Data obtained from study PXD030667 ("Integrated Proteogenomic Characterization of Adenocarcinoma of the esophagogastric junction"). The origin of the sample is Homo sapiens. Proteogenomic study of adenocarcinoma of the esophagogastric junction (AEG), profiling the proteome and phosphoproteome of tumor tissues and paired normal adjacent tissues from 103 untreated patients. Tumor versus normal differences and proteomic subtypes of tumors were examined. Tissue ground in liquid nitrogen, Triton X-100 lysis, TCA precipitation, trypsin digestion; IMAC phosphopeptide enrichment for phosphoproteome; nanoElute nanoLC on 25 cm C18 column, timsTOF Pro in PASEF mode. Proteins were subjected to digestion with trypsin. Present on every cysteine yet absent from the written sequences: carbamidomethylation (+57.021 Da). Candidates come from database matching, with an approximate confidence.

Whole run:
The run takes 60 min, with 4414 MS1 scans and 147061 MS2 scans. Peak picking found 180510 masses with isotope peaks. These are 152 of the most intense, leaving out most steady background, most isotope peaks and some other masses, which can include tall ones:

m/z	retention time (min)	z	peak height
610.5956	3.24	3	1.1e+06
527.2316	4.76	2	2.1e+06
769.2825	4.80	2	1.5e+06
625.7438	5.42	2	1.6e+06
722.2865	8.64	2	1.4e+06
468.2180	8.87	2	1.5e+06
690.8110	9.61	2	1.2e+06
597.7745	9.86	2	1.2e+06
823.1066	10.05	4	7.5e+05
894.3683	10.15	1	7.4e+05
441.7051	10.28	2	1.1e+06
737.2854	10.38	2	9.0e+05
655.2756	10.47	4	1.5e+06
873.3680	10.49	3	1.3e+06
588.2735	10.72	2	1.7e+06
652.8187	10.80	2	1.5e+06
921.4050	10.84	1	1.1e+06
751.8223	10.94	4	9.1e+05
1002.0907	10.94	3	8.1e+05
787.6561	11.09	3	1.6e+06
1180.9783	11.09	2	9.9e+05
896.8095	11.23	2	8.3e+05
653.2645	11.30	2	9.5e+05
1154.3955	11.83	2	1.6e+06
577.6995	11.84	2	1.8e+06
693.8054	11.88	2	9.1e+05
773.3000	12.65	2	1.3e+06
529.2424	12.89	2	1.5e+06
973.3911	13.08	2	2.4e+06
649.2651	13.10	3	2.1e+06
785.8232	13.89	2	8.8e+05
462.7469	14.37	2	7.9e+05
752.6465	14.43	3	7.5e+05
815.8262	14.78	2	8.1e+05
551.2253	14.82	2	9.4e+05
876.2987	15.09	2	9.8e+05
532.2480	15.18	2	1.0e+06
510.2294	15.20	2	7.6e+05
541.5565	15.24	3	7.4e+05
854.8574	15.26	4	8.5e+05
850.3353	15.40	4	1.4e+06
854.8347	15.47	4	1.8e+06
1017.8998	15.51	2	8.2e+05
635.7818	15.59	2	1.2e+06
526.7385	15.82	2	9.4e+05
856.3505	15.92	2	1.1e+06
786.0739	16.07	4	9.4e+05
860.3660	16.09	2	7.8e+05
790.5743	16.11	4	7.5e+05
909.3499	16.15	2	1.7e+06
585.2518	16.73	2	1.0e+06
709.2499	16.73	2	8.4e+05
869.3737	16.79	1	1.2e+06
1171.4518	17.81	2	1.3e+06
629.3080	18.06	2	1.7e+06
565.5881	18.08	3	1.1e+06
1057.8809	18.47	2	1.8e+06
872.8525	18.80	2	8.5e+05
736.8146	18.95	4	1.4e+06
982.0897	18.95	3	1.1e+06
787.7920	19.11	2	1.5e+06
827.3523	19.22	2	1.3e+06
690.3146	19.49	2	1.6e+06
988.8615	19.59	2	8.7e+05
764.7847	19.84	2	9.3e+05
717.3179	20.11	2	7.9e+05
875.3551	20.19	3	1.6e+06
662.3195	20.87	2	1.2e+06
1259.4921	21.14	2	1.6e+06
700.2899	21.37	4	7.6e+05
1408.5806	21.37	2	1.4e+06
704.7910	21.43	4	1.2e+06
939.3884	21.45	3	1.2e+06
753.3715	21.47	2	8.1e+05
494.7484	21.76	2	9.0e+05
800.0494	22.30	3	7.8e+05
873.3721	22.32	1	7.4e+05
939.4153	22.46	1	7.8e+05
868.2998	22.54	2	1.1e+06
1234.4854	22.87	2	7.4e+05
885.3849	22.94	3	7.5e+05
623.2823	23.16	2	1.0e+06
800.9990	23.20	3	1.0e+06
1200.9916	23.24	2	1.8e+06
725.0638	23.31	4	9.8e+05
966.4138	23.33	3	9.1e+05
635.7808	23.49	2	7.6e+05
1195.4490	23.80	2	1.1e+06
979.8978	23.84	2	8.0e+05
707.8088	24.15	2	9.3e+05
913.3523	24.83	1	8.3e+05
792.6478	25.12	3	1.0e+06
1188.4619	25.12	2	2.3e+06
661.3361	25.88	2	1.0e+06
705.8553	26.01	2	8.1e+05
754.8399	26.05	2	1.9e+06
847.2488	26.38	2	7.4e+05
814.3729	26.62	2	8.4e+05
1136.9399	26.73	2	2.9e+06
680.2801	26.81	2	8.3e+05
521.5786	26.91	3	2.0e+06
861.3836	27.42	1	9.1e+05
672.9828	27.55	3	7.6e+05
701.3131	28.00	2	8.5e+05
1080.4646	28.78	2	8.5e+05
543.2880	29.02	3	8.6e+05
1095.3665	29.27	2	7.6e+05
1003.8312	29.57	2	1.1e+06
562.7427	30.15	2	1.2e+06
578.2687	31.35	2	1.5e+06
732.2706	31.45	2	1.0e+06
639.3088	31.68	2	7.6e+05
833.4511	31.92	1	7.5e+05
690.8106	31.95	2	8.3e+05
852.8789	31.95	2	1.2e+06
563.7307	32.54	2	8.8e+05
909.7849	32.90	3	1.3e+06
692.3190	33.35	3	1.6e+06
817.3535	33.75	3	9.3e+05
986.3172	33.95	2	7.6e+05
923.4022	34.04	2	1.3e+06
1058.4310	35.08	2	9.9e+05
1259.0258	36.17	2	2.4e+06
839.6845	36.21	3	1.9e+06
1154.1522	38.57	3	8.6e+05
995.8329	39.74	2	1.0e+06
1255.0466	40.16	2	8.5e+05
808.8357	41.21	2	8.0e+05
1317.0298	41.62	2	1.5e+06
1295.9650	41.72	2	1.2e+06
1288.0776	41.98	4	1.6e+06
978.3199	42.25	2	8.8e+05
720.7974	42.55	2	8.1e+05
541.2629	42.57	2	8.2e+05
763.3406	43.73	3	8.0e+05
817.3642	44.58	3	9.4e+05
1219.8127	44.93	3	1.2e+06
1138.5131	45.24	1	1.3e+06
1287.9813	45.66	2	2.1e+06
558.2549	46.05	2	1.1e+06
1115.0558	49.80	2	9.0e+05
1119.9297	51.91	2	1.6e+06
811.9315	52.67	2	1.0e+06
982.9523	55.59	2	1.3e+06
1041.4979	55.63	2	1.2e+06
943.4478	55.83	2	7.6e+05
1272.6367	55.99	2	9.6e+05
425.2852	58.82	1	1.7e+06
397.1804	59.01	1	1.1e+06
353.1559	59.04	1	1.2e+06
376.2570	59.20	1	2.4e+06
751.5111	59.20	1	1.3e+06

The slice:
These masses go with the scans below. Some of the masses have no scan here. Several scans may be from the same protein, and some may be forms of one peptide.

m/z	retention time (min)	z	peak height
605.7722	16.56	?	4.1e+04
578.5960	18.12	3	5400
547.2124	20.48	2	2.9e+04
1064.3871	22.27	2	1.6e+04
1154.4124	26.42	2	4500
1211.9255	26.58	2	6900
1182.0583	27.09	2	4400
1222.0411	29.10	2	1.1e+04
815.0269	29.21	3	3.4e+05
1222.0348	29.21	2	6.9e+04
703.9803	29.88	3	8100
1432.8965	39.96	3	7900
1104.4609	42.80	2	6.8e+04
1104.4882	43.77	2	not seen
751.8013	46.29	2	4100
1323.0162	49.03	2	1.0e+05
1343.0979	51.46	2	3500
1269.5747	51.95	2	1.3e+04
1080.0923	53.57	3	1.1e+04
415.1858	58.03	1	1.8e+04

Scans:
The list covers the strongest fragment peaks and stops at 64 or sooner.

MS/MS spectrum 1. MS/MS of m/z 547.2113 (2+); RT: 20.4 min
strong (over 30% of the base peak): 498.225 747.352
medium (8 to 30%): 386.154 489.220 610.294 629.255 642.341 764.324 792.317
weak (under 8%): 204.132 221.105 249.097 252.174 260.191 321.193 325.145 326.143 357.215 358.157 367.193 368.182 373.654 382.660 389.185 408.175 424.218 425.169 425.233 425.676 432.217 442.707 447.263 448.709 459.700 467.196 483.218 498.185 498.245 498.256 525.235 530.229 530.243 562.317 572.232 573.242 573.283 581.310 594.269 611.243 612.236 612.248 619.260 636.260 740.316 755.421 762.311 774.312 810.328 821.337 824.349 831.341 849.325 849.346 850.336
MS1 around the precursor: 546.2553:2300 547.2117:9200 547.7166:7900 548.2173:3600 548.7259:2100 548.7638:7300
Leading candidate: (+42.01)-S(+79.97)HHWGYGK
Confidence: high
Assignments:
498.225 → parent-H3PO4++
747.352 → y6
610.294 → y5
386.154 → b3-H3PO4
629.255 → b5-H3PO4
792.317 → b6-H3PO4
424.218 → y4
249.097 → b2-H3PO4
572.232 → b4-H3PO4
367.193 → y3
204.132 → y2
425.169 → b7-H3PO4++
849.346 → b7-H3PO4
442.707 → y7++

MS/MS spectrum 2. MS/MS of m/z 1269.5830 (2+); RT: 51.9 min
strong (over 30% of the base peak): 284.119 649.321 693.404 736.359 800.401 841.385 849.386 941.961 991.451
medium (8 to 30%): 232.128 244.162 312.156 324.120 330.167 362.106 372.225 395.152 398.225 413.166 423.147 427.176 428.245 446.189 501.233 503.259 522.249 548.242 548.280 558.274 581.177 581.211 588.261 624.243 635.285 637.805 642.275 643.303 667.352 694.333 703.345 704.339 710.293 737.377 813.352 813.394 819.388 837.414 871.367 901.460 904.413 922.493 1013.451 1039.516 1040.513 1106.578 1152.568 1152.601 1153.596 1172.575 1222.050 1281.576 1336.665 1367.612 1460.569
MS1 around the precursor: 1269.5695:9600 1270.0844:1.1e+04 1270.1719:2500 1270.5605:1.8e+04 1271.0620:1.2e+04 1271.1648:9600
Leading candidate: SILDEPGEPPS(+79.97)PSLTTTSTSQWK
Confidence: fairly high
Assignments:
849.386 → y15++
800.401 → y15-H3PO4++
736.359 → y6
841.385 → b8
649.321 → y5
941.961 → y18-H3PO4++
1040.513 → y9 isotope
548.280 → y4
813.394 → a8
1039.516 → y9
362.106 → internal PPS(+79.97)
703.345 → y13-H3PO4++
413.166 → internal EPGE
694.333 → b7-H2O
1336.665 → y12
1153.596 → y10 isotope
558.274 → b5
1152.601 → y10
819.388 → y7-H2O
837.414 → y7

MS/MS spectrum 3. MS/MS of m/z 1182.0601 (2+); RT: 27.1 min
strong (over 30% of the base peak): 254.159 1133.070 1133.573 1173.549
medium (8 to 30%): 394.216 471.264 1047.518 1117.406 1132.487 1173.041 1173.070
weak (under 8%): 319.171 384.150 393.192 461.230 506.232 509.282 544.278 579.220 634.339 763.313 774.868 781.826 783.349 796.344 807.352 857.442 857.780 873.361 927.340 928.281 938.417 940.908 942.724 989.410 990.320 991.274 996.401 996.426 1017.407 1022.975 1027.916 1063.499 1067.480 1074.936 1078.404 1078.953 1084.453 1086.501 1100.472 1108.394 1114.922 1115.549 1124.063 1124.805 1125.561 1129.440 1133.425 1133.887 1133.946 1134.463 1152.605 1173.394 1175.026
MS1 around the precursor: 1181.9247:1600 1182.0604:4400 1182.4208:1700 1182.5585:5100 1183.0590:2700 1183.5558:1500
Leading candidate: RPAS(+79.97)PSSPEHLPATPAESPAQR
Confidence: low
Lower-ranked matches: RPASPSS(+79.97)PEHLPATPAESPAQR - very low; RPASPS(+79.97)SPEHLPATPAESPAQR - very low
Assignments (first sequence):
1133.573 → parent-H3PO4++ isotope
1133.070 → parent-H3PO4++
1173.549 → parent-NH3++
254.159 → b2
394.216 → b4-H3PO4
1173.041 → parent-H2O++
471.264 → y4
989.410 → b9
763.313 → b7
938.417 → b18-NH3++
1086.501 → b21-NH3++

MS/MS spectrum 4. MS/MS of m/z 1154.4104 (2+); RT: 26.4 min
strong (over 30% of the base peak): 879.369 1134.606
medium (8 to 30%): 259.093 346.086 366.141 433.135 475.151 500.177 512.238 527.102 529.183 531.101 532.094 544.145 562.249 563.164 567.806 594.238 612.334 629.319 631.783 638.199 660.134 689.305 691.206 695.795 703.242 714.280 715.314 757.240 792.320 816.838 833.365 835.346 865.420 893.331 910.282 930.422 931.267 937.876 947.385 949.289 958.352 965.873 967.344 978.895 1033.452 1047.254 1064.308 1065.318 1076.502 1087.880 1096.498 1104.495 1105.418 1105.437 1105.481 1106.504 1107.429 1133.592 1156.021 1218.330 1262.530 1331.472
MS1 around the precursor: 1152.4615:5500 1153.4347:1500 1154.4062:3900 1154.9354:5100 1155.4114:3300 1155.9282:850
Leading candidate: FEEESKEPVADEEEEDS(+79.97)DD
Confidence: fairly high
Assignments:
879.369 → b7
1105.418 → parent-H3PO4++
1064.308 → y9-H3PO4
691.206 → y6-H3PO4
1331.472 → y12-H3PO4
1047.254 → y8
967.344 → y17-H3PO4++
695.795 → b12++
660.134 → y5
937.876 → b16-H2O++
949.289 → y8-H3PO4
1087.880 → b18++

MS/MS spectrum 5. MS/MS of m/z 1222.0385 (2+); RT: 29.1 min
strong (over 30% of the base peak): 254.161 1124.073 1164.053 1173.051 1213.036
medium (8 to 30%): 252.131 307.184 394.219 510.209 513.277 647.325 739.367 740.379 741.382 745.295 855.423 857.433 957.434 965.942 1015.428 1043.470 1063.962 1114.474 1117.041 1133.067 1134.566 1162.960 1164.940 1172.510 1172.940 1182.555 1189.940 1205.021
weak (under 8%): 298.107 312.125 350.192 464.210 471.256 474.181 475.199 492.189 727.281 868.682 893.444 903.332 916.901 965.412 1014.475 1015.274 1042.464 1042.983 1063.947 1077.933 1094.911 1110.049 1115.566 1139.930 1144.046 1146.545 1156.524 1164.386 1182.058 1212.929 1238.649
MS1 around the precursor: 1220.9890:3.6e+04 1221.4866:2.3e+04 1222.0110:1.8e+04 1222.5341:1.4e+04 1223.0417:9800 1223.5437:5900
Leading candidate: RPAS(+79.97)PSS(+79.97)PEHLPATPAESPAQR
Confidence: very low
Lower-ranked matches: RPAS(+79.97)PS(+79.97)SPEHLPATPAESPAQR - very low; RPAS(+79.97)PSSPEHLPAT(+79.97)PAESPAQR - very low
Assignments (first sequence):
1173.051 → parent-H3PO4++
254.161 → b2
1213.036 → parent-H2O++
307.184 → b3-H2O
394.219 → b4-H3PO4
855.423 → y8
745.295 → b7-H3PO4
740.379 → y7-H2O
474.181 → b4-H2O
492.189 → b4

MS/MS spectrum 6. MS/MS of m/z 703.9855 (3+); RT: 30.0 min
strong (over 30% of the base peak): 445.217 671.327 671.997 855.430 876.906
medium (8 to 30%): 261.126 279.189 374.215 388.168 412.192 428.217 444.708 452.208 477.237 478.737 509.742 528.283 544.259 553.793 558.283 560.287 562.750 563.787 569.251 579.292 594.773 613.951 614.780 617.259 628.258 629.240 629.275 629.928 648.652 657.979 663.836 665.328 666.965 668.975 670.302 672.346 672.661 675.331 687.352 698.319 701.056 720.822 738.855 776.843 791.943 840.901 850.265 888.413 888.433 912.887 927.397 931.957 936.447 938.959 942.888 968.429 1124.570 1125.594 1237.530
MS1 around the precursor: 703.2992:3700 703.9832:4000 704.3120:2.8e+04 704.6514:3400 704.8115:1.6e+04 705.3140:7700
Leading candidate: ASPSS(+79.97)PEHLPATPAESPAQR
Confidence: very low
Lower-ranked matches: AS(+79.97)PSSPEHLPATPAESPAQR - very low; ASPS(+79.97)SPEHLPATPAESPAQR - very low
Assignments (first sequence):
671.327 → parent-H3PO4+++
855.430 → y8
776.843 → b15++
428.217 → y8++
888.413 → b9-H3PO4
1124.570 → y11
579.292 → b12-H3PO4++
444.708 → b9-H3PO4++
968.429 → b19++
388.168 → b8-H3PO4++
698.319 → parent-NH3+++
478.737 → y9++
1237.530 → b12-H2O
374.215 → y3
687.352 → y6
553.793 → y11-H2O++

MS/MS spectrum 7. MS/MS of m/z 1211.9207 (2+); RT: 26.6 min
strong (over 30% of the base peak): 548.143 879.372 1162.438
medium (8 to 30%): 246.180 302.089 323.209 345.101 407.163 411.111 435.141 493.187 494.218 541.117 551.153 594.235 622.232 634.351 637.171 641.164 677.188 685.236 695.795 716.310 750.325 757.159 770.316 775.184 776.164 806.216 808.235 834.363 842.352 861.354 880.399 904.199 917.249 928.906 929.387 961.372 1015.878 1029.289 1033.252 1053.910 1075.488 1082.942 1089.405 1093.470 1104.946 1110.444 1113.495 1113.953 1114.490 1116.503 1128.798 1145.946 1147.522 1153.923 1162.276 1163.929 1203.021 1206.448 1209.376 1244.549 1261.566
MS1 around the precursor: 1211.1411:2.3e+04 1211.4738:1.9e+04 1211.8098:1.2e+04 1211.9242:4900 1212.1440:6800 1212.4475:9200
Against scan 4, the neutral mass is about 115.02 Da heavier. Shared peaks include that scan's b7 and b12++. Moved by the same mass: that scan's y8 to 1162.276 (y9 here).
Leading candidate: FEEESKEPVADEEEEDS(+79.97)DDD
Confidence: high
Assignments:
879.372 → b7
548.143 → y5-H3PO4
622.232 → b5
1075.488 → b9
677.188 → y6-H3PO4
594.235 → a5
806.216 → y7-H3PO4
904.199 → y7
757.159 → y6-H2O
541.117 → internal EEDS(+79.97)
1033.252 → y8
750.325 → b6
861.354 → b7-H2O
695.795 → b12++
1162.276 → y9
1244.549 → b11-NH3
1089.405 → y19-H3PO4++
1261.566 → b11

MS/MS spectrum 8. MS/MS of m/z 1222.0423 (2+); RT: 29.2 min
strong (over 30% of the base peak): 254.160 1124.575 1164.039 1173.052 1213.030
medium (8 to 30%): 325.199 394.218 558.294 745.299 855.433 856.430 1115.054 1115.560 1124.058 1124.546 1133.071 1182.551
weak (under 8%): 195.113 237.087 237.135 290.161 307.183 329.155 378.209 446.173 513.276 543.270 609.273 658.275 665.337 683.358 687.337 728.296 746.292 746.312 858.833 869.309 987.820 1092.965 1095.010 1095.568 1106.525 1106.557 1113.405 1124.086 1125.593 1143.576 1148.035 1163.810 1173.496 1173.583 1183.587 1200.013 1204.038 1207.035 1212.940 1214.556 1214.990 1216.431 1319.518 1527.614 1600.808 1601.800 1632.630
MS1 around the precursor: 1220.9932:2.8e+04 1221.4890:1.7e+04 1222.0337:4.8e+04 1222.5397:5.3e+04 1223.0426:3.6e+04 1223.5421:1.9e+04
Leading candidate: RPAS(+79.97)PSS(+79.97)PEHLPATPAESPAQR
Confidence: low
Lower-ranked matches: RPAS(+79.97)PS(+79.97)SPEHLPATPAESPAQR - very low
Assignments (first sequence):
1173.052 → parent-H3PO4++
254.160 → b2
1213.030 → parent-H2O++
1124.575 → y11
745.299 → b7-H3PO4
394.218 → b4-H3PO4
325.199 → b3
855.433 → y8
558.294 → y5
1319.518 → b11
1601.800 → y15 isotope
687.337 → y6
1095.010 → y21-H3PO4++
307.183 → b3-H2O
1106.557 → y11-H2O
1600.808 → y15
237.135 → b2-NH3
658.275 → b6-H2O

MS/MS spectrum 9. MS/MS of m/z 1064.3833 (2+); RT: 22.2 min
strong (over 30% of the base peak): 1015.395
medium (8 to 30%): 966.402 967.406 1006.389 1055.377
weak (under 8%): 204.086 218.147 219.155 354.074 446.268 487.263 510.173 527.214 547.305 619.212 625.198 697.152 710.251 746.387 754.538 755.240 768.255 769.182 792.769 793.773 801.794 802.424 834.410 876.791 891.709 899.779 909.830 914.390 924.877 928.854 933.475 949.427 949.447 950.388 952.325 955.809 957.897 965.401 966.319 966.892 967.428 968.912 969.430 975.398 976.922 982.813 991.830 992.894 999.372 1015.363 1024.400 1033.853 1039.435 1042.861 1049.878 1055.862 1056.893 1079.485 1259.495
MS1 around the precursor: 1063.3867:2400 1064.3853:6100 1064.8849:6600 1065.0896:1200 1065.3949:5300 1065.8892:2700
Leading candidate: GRES(+79.97)DEDT(+79.97)EDASETDLAK
Confidence: low
Lower-ranked matches: GRES(+79.97)DEDTEDAS(+79.97)ETDLAK - very low
Assignments (first sequence):
1015.395 → parent-H3PO4++
1055.377 → parent-H2O++
1259.495 → y11
1055.862 → parent-NH3++
625.198 → b5
446.268 → y4
949.447 → y9
547.305 → y5
218.147 → y2
834.410 → y8
527.214 → b5-H3PO4
955.809 → b16++
792.769 → b14-H3PO4++
510.173 → b4
982.813 → b17-NH3++

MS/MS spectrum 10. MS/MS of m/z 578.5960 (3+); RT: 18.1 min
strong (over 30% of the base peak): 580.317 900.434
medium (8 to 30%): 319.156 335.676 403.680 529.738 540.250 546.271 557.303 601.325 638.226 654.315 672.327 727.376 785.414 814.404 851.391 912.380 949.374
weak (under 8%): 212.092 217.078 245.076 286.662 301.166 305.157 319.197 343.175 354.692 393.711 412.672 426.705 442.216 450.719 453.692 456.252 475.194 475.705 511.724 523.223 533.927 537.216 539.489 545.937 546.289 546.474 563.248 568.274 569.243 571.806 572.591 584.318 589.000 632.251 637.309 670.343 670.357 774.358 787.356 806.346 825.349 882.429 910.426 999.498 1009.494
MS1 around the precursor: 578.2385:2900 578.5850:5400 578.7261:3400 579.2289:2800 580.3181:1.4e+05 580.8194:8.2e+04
Leading candidate: GERQS(+79.97)PVDIDTHTAK
Confidence: high
Assignments:
900.434 → y8
785.414 → y7
557.303 → y5
672.327 → y6
540.250 → b5-H3PO4
851.391 → b8-H3PO4
654.315 → y6-H2O
319.156 → b6-H3PO4++
949.374 → b8
638.226 → b5
475.194 → b8++
450.719 → y8++
545.937 → parent-H3PO4+++
343.175 → b3
999.498 → y9
572.591 → parent-H2O+++
523.223 → b9-NH3++
882.429 → y8-H2O
319.197 → y3
456.252 → y4
442.216 → y8-NH3++
774.358 → y13++
637.309 → b6-H3PO4

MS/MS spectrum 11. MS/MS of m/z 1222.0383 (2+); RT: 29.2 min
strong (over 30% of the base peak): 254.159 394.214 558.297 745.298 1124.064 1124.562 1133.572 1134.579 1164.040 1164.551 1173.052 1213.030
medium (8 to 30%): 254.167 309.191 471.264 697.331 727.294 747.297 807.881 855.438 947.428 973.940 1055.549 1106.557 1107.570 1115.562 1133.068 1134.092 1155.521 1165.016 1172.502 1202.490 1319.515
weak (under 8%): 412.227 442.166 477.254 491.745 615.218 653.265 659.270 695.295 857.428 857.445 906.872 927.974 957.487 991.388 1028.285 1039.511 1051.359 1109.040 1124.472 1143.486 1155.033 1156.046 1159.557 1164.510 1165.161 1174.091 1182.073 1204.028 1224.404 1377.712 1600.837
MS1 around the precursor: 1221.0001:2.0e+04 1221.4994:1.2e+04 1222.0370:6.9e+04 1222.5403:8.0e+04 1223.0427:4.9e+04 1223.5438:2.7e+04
Leading candidate: RPASPS(+79.97)S(+79.97)PEHLPATPAESPAQR
Confidence: low
Lower-ranked matches: RPAS(+79.97)PSS(+79.97)PEHLPATPAESPAQR - very low; RPAS(+79.97)PS(+79.97)SPEHLPATPAESPAQR - very low
Assignments (first sequence):
1173.052 → parent-H3PO4++
1124.562 → y11
1213.030 → parent-H2O++
745.298 → b7-H3PO4
394.214 → b4-H2O
558.297 → y5
254.159 → b2
1319.515 → b11
855.438 → y8
471.264 → y4
1107.570 → y11-H2O isotope
1106.557 → y11-H2O
1051.359 → b9-H2O
412.227 → b4

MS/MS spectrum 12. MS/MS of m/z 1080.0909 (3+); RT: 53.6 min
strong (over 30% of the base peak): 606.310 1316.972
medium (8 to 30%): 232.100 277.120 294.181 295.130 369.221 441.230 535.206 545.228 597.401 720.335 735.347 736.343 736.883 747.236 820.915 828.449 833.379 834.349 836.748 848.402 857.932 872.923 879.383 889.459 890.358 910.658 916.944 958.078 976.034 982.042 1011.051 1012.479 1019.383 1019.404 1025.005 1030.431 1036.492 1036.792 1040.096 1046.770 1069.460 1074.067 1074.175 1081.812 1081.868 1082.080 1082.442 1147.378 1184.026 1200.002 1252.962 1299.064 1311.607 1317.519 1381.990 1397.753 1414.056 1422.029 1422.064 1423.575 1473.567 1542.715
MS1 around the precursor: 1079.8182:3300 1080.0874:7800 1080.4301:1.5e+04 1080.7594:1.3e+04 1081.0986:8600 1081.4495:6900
Leading candidate: FEEESKEPVADEEEEDS(+79.97)DDDVEPITEF
Confidence: medium
Assignments:
606.310 → y5
1316.972 → b22++
1422.029 → b24++
295.130 → y2
879.383 → b7
277.120 → b2
1074.067 → parent-H2O+++
735.347 → y6
1423.575 → b25-H3PO4++
535.206 → b4

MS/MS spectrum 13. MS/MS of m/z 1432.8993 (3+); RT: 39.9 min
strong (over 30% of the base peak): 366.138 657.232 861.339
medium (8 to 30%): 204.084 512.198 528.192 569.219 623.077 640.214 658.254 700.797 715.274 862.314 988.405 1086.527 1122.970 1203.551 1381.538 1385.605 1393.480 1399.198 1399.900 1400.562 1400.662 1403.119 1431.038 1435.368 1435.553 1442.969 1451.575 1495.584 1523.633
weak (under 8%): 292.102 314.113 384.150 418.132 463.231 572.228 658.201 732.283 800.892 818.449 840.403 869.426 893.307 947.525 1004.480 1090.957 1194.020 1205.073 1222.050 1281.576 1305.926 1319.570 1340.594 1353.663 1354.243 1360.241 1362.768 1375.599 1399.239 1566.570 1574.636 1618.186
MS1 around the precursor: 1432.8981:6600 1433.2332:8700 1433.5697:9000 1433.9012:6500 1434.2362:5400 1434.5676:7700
Leading candidate: unknown

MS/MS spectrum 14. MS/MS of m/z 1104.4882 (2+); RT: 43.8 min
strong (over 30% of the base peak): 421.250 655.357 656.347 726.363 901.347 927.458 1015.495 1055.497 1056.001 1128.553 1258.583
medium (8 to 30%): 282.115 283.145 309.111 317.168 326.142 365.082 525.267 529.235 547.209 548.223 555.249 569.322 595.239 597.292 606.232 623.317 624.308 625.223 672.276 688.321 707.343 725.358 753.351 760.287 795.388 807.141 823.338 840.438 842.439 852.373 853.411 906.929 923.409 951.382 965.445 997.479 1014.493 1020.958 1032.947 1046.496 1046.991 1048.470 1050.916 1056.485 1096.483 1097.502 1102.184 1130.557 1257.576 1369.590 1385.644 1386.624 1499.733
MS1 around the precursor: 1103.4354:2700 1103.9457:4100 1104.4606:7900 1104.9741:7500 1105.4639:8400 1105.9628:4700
Leading candidate: T(+79.97)QSQQGLQENSSGQSFFVR
Confidence: fairly high
Lower-ranked matches: TQS(+79.97)QQGLQENSSGQSFFVR - very low
Assignments (first sequence):
1056.001 → parent-H3PO4++ isotope
655.357 → y5
927.458 → y8
1055.497 → parent-H3PO4++
1128.553 → y10
1015.495 → y9 isotope
421.250 → y3
1385.644 → y12
1014.493 → y9
555.249 → b5-H3PO4
997.479 → y9-NH3
725.358 → b7-H3PO4
840.438 → y7
1257.576 → y11
853.411 → b8-H3PO4
951.382 → b8
1096.483 → b10-H3PO4
823.338 → b7

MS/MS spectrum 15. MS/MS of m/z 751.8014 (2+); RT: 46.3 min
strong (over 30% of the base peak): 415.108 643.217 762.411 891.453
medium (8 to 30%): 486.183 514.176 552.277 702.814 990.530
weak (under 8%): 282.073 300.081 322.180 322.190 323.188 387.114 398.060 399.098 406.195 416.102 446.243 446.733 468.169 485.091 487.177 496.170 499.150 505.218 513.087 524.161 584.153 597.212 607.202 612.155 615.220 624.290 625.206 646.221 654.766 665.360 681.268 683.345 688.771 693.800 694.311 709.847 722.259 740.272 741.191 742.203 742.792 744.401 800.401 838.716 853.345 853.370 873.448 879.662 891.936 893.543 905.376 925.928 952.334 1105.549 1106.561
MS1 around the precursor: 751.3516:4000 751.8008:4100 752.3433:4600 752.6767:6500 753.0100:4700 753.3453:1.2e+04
Leading candidate: S(+79.97)DDDVEPITEFR
Confidence: high
Assignments:
762.411 → y6
891.453 → y7
415.108 → b4-H3PO4
643.217 → b6-H3PO4
514.176 → b5-H3PO4
702.814 → parent-H3PO4++
552.277 → y4
990.530 → y8
513.087 → b4
612.155 → b5
873.448 → y7-H2O
741.191 → b6
398.060 → b3
322.190 → y2
665.360 → y5
300.081 → b3-H3PO4
1105.549 → y9
485.091 → a4
740.272 → b7-H3PO4
744.401 → y6-H2O
853.345 → b8-H3PO4
742.792 → parent-H2O++

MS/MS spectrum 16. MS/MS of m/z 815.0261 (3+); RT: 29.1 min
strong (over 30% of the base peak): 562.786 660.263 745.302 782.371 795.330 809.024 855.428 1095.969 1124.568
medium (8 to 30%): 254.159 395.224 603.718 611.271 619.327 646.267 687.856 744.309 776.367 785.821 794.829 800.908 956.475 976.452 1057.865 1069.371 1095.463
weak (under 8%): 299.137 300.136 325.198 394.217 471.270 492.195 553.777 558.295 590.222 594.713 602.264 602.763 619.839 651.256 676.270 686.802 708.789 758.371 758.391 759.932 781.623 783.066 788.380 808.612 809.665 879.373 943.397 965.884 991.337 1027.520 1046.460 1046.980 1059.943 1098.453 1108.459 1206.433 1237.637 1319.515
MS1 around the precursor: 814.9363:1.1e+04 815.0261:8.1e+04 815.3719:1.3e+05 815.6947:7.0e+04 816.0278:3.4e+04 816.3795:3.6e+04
Leading candidate: RPAS(+79.97)PSS(+79.97)PEHLPATPAESPAQR
Confidence: fairly high
Lower-ranked matches: RPAS(+79.97)PS(+79.97)SPEHLPATPAESPAQR - very low
Assignments (first sequence):
660.263 → b11++
809.024 → parent-H2O+++
855.428 → y8
1124.568 → y11
782.371 → parent-H3PO4+++
562.786 → y11++
745.302 → b7-H3PO4
1095.969 → y20++ isotope
795.330 → b14++ isotope
254.159 → b2
603.718 → b10++
794.829 → b14++
1095.463 → y20++
611.271 → b11-H3PO4++
744.309 → b13++
976.452 → y18++
956.475 → y9
800.908 → y15++
687.856 → y13++
619.327 → y12++
1069.371 → b9
785.821 → b14-H2O++
558.295 → y5
1027.520 → y10
1206.433 → b10
394.217 → b4-H3PO4
553.777 → y11-H2O++
943.397 → b17++
1237.637 → y12
1319.515 → b11
1059.943 → y19++
651.256 → b11-H2O++
325.198 → b3
471.270 → y4
492.195 → b4
594.713 → b10-H2O++
1108.459 → b10-H3PO4
708.789 → b12++
676.270 → b6
758.371 → y7
1046.460 → y20-H3PO4++

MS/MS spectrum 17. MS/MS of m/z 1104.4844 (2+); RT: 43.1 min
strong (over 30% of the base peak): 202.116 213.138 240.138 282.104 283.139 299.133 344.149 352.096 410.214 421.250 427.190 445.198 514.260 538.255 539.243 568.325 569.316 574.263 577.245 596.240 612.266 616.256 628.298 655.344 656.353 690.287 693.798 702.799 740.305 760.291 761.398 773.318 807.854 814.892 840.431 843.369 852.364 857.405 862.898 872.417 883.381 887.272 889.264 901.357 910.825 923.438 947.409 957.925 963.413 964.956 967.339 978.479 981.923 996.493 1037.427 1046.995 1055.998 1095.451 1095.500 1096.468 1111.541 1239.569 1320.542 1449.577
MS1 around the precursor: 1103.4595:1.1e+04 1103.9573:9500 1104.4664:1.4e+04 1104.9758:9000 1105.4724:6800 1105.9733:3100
Same precursor as scan 14. A modification may sit on another residue here, which would move the fragments between the two sites. Recurring here: that scan's y3, y5 and y7.
Leading candidate: TQSQQGLQENSS(+79.97)GQSFFVR
Confidence: low
Lower-ranked matches: TQSQQGLQENS(+79.97)SGQSFFVR - very low
Assignments (first sequence):
1239.569 → y11-H3PO4
996.493 → y9-H3PO4
427.190 → b4-H2O
1096.468 → b10-H2O
596.240 → y10-NH3++
612.266 → b6-H2O
840.431 → y7
445.198 → b4
202.116 → a2
655.344 → y5
421.250 → y3
299.133 → b3-H2O
344.149 → internal QSQ
1320.542 → y11-NH3
568.325 → y4
1095.500 → parent-H2O++

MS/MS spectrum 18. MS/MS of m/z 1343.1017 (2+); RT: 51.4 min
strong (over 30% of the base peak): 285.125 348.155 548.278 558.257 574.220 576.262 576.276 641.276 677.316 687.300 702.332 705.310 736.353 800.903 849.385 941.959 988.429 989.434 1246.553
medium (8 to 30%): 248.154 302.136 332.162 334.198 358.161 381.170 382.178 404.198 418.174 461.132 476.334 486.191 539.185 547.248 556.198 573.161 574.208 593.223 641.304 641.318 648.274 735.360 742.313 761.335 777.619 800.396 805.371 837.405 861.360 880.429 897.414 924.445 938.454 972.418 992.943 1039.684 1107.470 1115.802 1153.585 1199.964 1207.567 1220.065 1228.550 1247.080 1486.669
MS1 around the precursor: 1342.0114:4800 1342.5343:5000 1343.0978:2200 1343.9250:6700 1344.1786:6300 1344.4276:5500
Leading candidate: M(+15.99)SILDEPGEPPSPSLT(+79.97)TTSTSQWK
Confidence: low
Lower-ranked matches: M(+15.99)SILDEPGEPPSPS(+79.97)LTTTSTSQWK - very low; M(+15.99)SILDEPGEPPS(+79.97)PSLTTTSTSQWK - very low
Assignments (first sequence):
705.310 → b6
348.155 → b3
687.300 → b6-H2O
941.959 → y18-H3PO4++
558.257 → b5-H2O
548.278 → y4
736.353 → y6
989.434 → b9 isotope
849.385 → y15++
576.276 → b5
677.316 → a6
988.429 → b9
837.405 → y7
800.396 → y15-H3PO4++
938.454 → y8
358.161 → internal LDE

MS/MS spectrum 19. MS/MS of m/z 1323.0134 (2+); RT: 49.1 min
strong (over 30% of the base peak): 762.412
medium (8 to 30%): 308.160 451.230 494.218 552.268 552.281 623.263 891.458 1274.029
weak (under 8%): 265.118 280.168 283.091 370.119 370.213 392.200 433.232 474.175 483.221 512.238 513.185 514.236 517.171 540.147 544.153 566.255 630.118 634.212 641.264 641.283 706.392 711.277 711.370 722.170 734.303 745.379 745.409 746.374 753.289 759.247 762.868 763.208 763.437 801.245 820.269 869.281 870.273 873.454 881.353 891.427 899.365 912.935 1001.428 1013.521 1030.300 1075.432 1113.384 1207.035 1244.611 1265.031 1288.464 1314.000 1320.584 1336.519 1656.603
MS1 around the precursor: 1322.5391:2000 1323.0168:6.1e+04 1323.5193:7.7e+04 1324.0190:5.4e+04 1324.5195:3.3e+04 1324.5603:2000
Relative to scan 15, the neutral mass is about 1142.42 Da heavier. Recurring here: that scan's y4, y6 and y7.
Leading candidate: EPVADEEEEDS(+79.97)DDDVEPITEFR
Confidence: fairly high
Assignments:
762.412 → y6
891.458 → y7
494.218 → b5-H2O
451.230 → y3
552.281 → y4
1274.029 → parent-H3PO4++
623.263 → b6-H2O
308.160 → b3-H2O
881.353 → b8-H2O
899.365 → b8
641.283 → b6
512.238 → b5
873.454 → y7-H2O
1656.603 → b15-H3PO4
745.379 → y6-NH3
1314.000 → parent-H2O++

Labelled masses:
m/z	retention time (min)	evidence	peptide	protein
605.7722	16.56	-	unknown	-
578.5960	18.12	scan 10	GERQS(+79.97)PVDIDTHTAK	CA2
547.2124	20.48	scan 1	(+42.01)-S(+79.97)HHWGYGK	CA2
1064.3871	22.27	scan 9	GRES(+79.97)DEDT(+79.97)EDASETDLAK (site uncertain)	SUDS3
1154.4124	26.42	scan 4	FEEESKEPVADEEEEDS(+79.97)DD	CLNS1A
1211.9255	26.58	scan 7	FEEESKEPVADEEEEDS(+79.97)DDD	CLNS1A
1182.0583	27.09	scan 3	RPAS(+79.97)PSSPEHLPATPAESPAQR (only a guess)	SUDS3, if the peptide is right
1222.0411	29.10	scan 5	RPAS(+79.97)PSS(+79.97)PEHLPATPAESPAQR (only a guess)	SUDS3, if the peptide is right
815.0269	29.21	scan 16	RPAS(+79.97)PSS(+79.97)PEHLPATPAESPAQR (site uncertain)	SUDS3
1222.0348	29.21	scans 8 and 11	RPAS(+79.97)PSS(+79.97)PEHLPATPAESPAQR (site uncertain)	SUDS3
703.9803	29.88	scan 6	ASPSS(+79.97)PEHLPATPAESPAQR (only a guess)	SUDS3, if the peptide is right
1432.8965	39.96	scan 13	unknown	-
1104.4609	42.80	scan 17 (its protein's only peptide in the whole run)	TQSQQGLQENSS(+79.97)GQSFFVR (site uncertain)	CD22 (rests on one peptide)
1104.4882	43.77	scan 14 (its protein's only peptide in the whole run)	T(+79.97)QSQQGLQENSSGQSFFVR (site uncertain)	CD22 (rests on one peptide)
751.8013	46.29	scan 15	S(+79.97)DDDVEPITEFR	CLNS1A
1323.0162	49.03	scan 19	EPVADEEEEDS(+79.97)DDDVEPITEFR	CLNS1A
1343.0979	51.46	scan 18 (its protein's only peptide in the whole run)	M(+15.99)SILDEPGEPPSPSLT(+79.97)TTSTSQWK (site uncertain)	TRIOBP (rests on one peptide)
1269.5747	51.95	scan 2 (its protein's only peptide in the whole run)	SILDEPGEPPS(+79.97)PSLTTTSTSQWK	TRIOBP (rests on one peptide)
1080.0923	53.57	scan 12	FEEESKEPVADEEEEDS(+79.97)DDDVEPITEF (uncertain)	CLNS1A, if the peptide is right
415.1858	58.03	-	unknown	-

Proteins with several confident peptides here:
- Scans 1 and 10: 2 peptides of Carbonic anhydrase 2 (CA2, P00918). These scans cover residues 2-9 and 25-39 of its 260 residues.
- Scans 2 and 18: 2 peptides of TRIO and F-actin-binding protein (TRIOBP, Q9H2D6). These scans cover residues 1785-1808 of its 2365 residues.
- Scans 4, 7, 15 and 19: 4 peptides of Methylosome subunit pICln (CLNS1A, P54105). These scans cover residues 86-113 of its 237 residues. Scan 12 may belong here too.
- Scans 8, 9, 11 and 16: 2 peptides of Sin3 histone deacetylase corepressor complex component SDS3 (SUDS3, Q9H7L9). These scans cover residues 42-59 and 231-252 of its 328 residues. Scans 3, 5 and 6 may belong here too.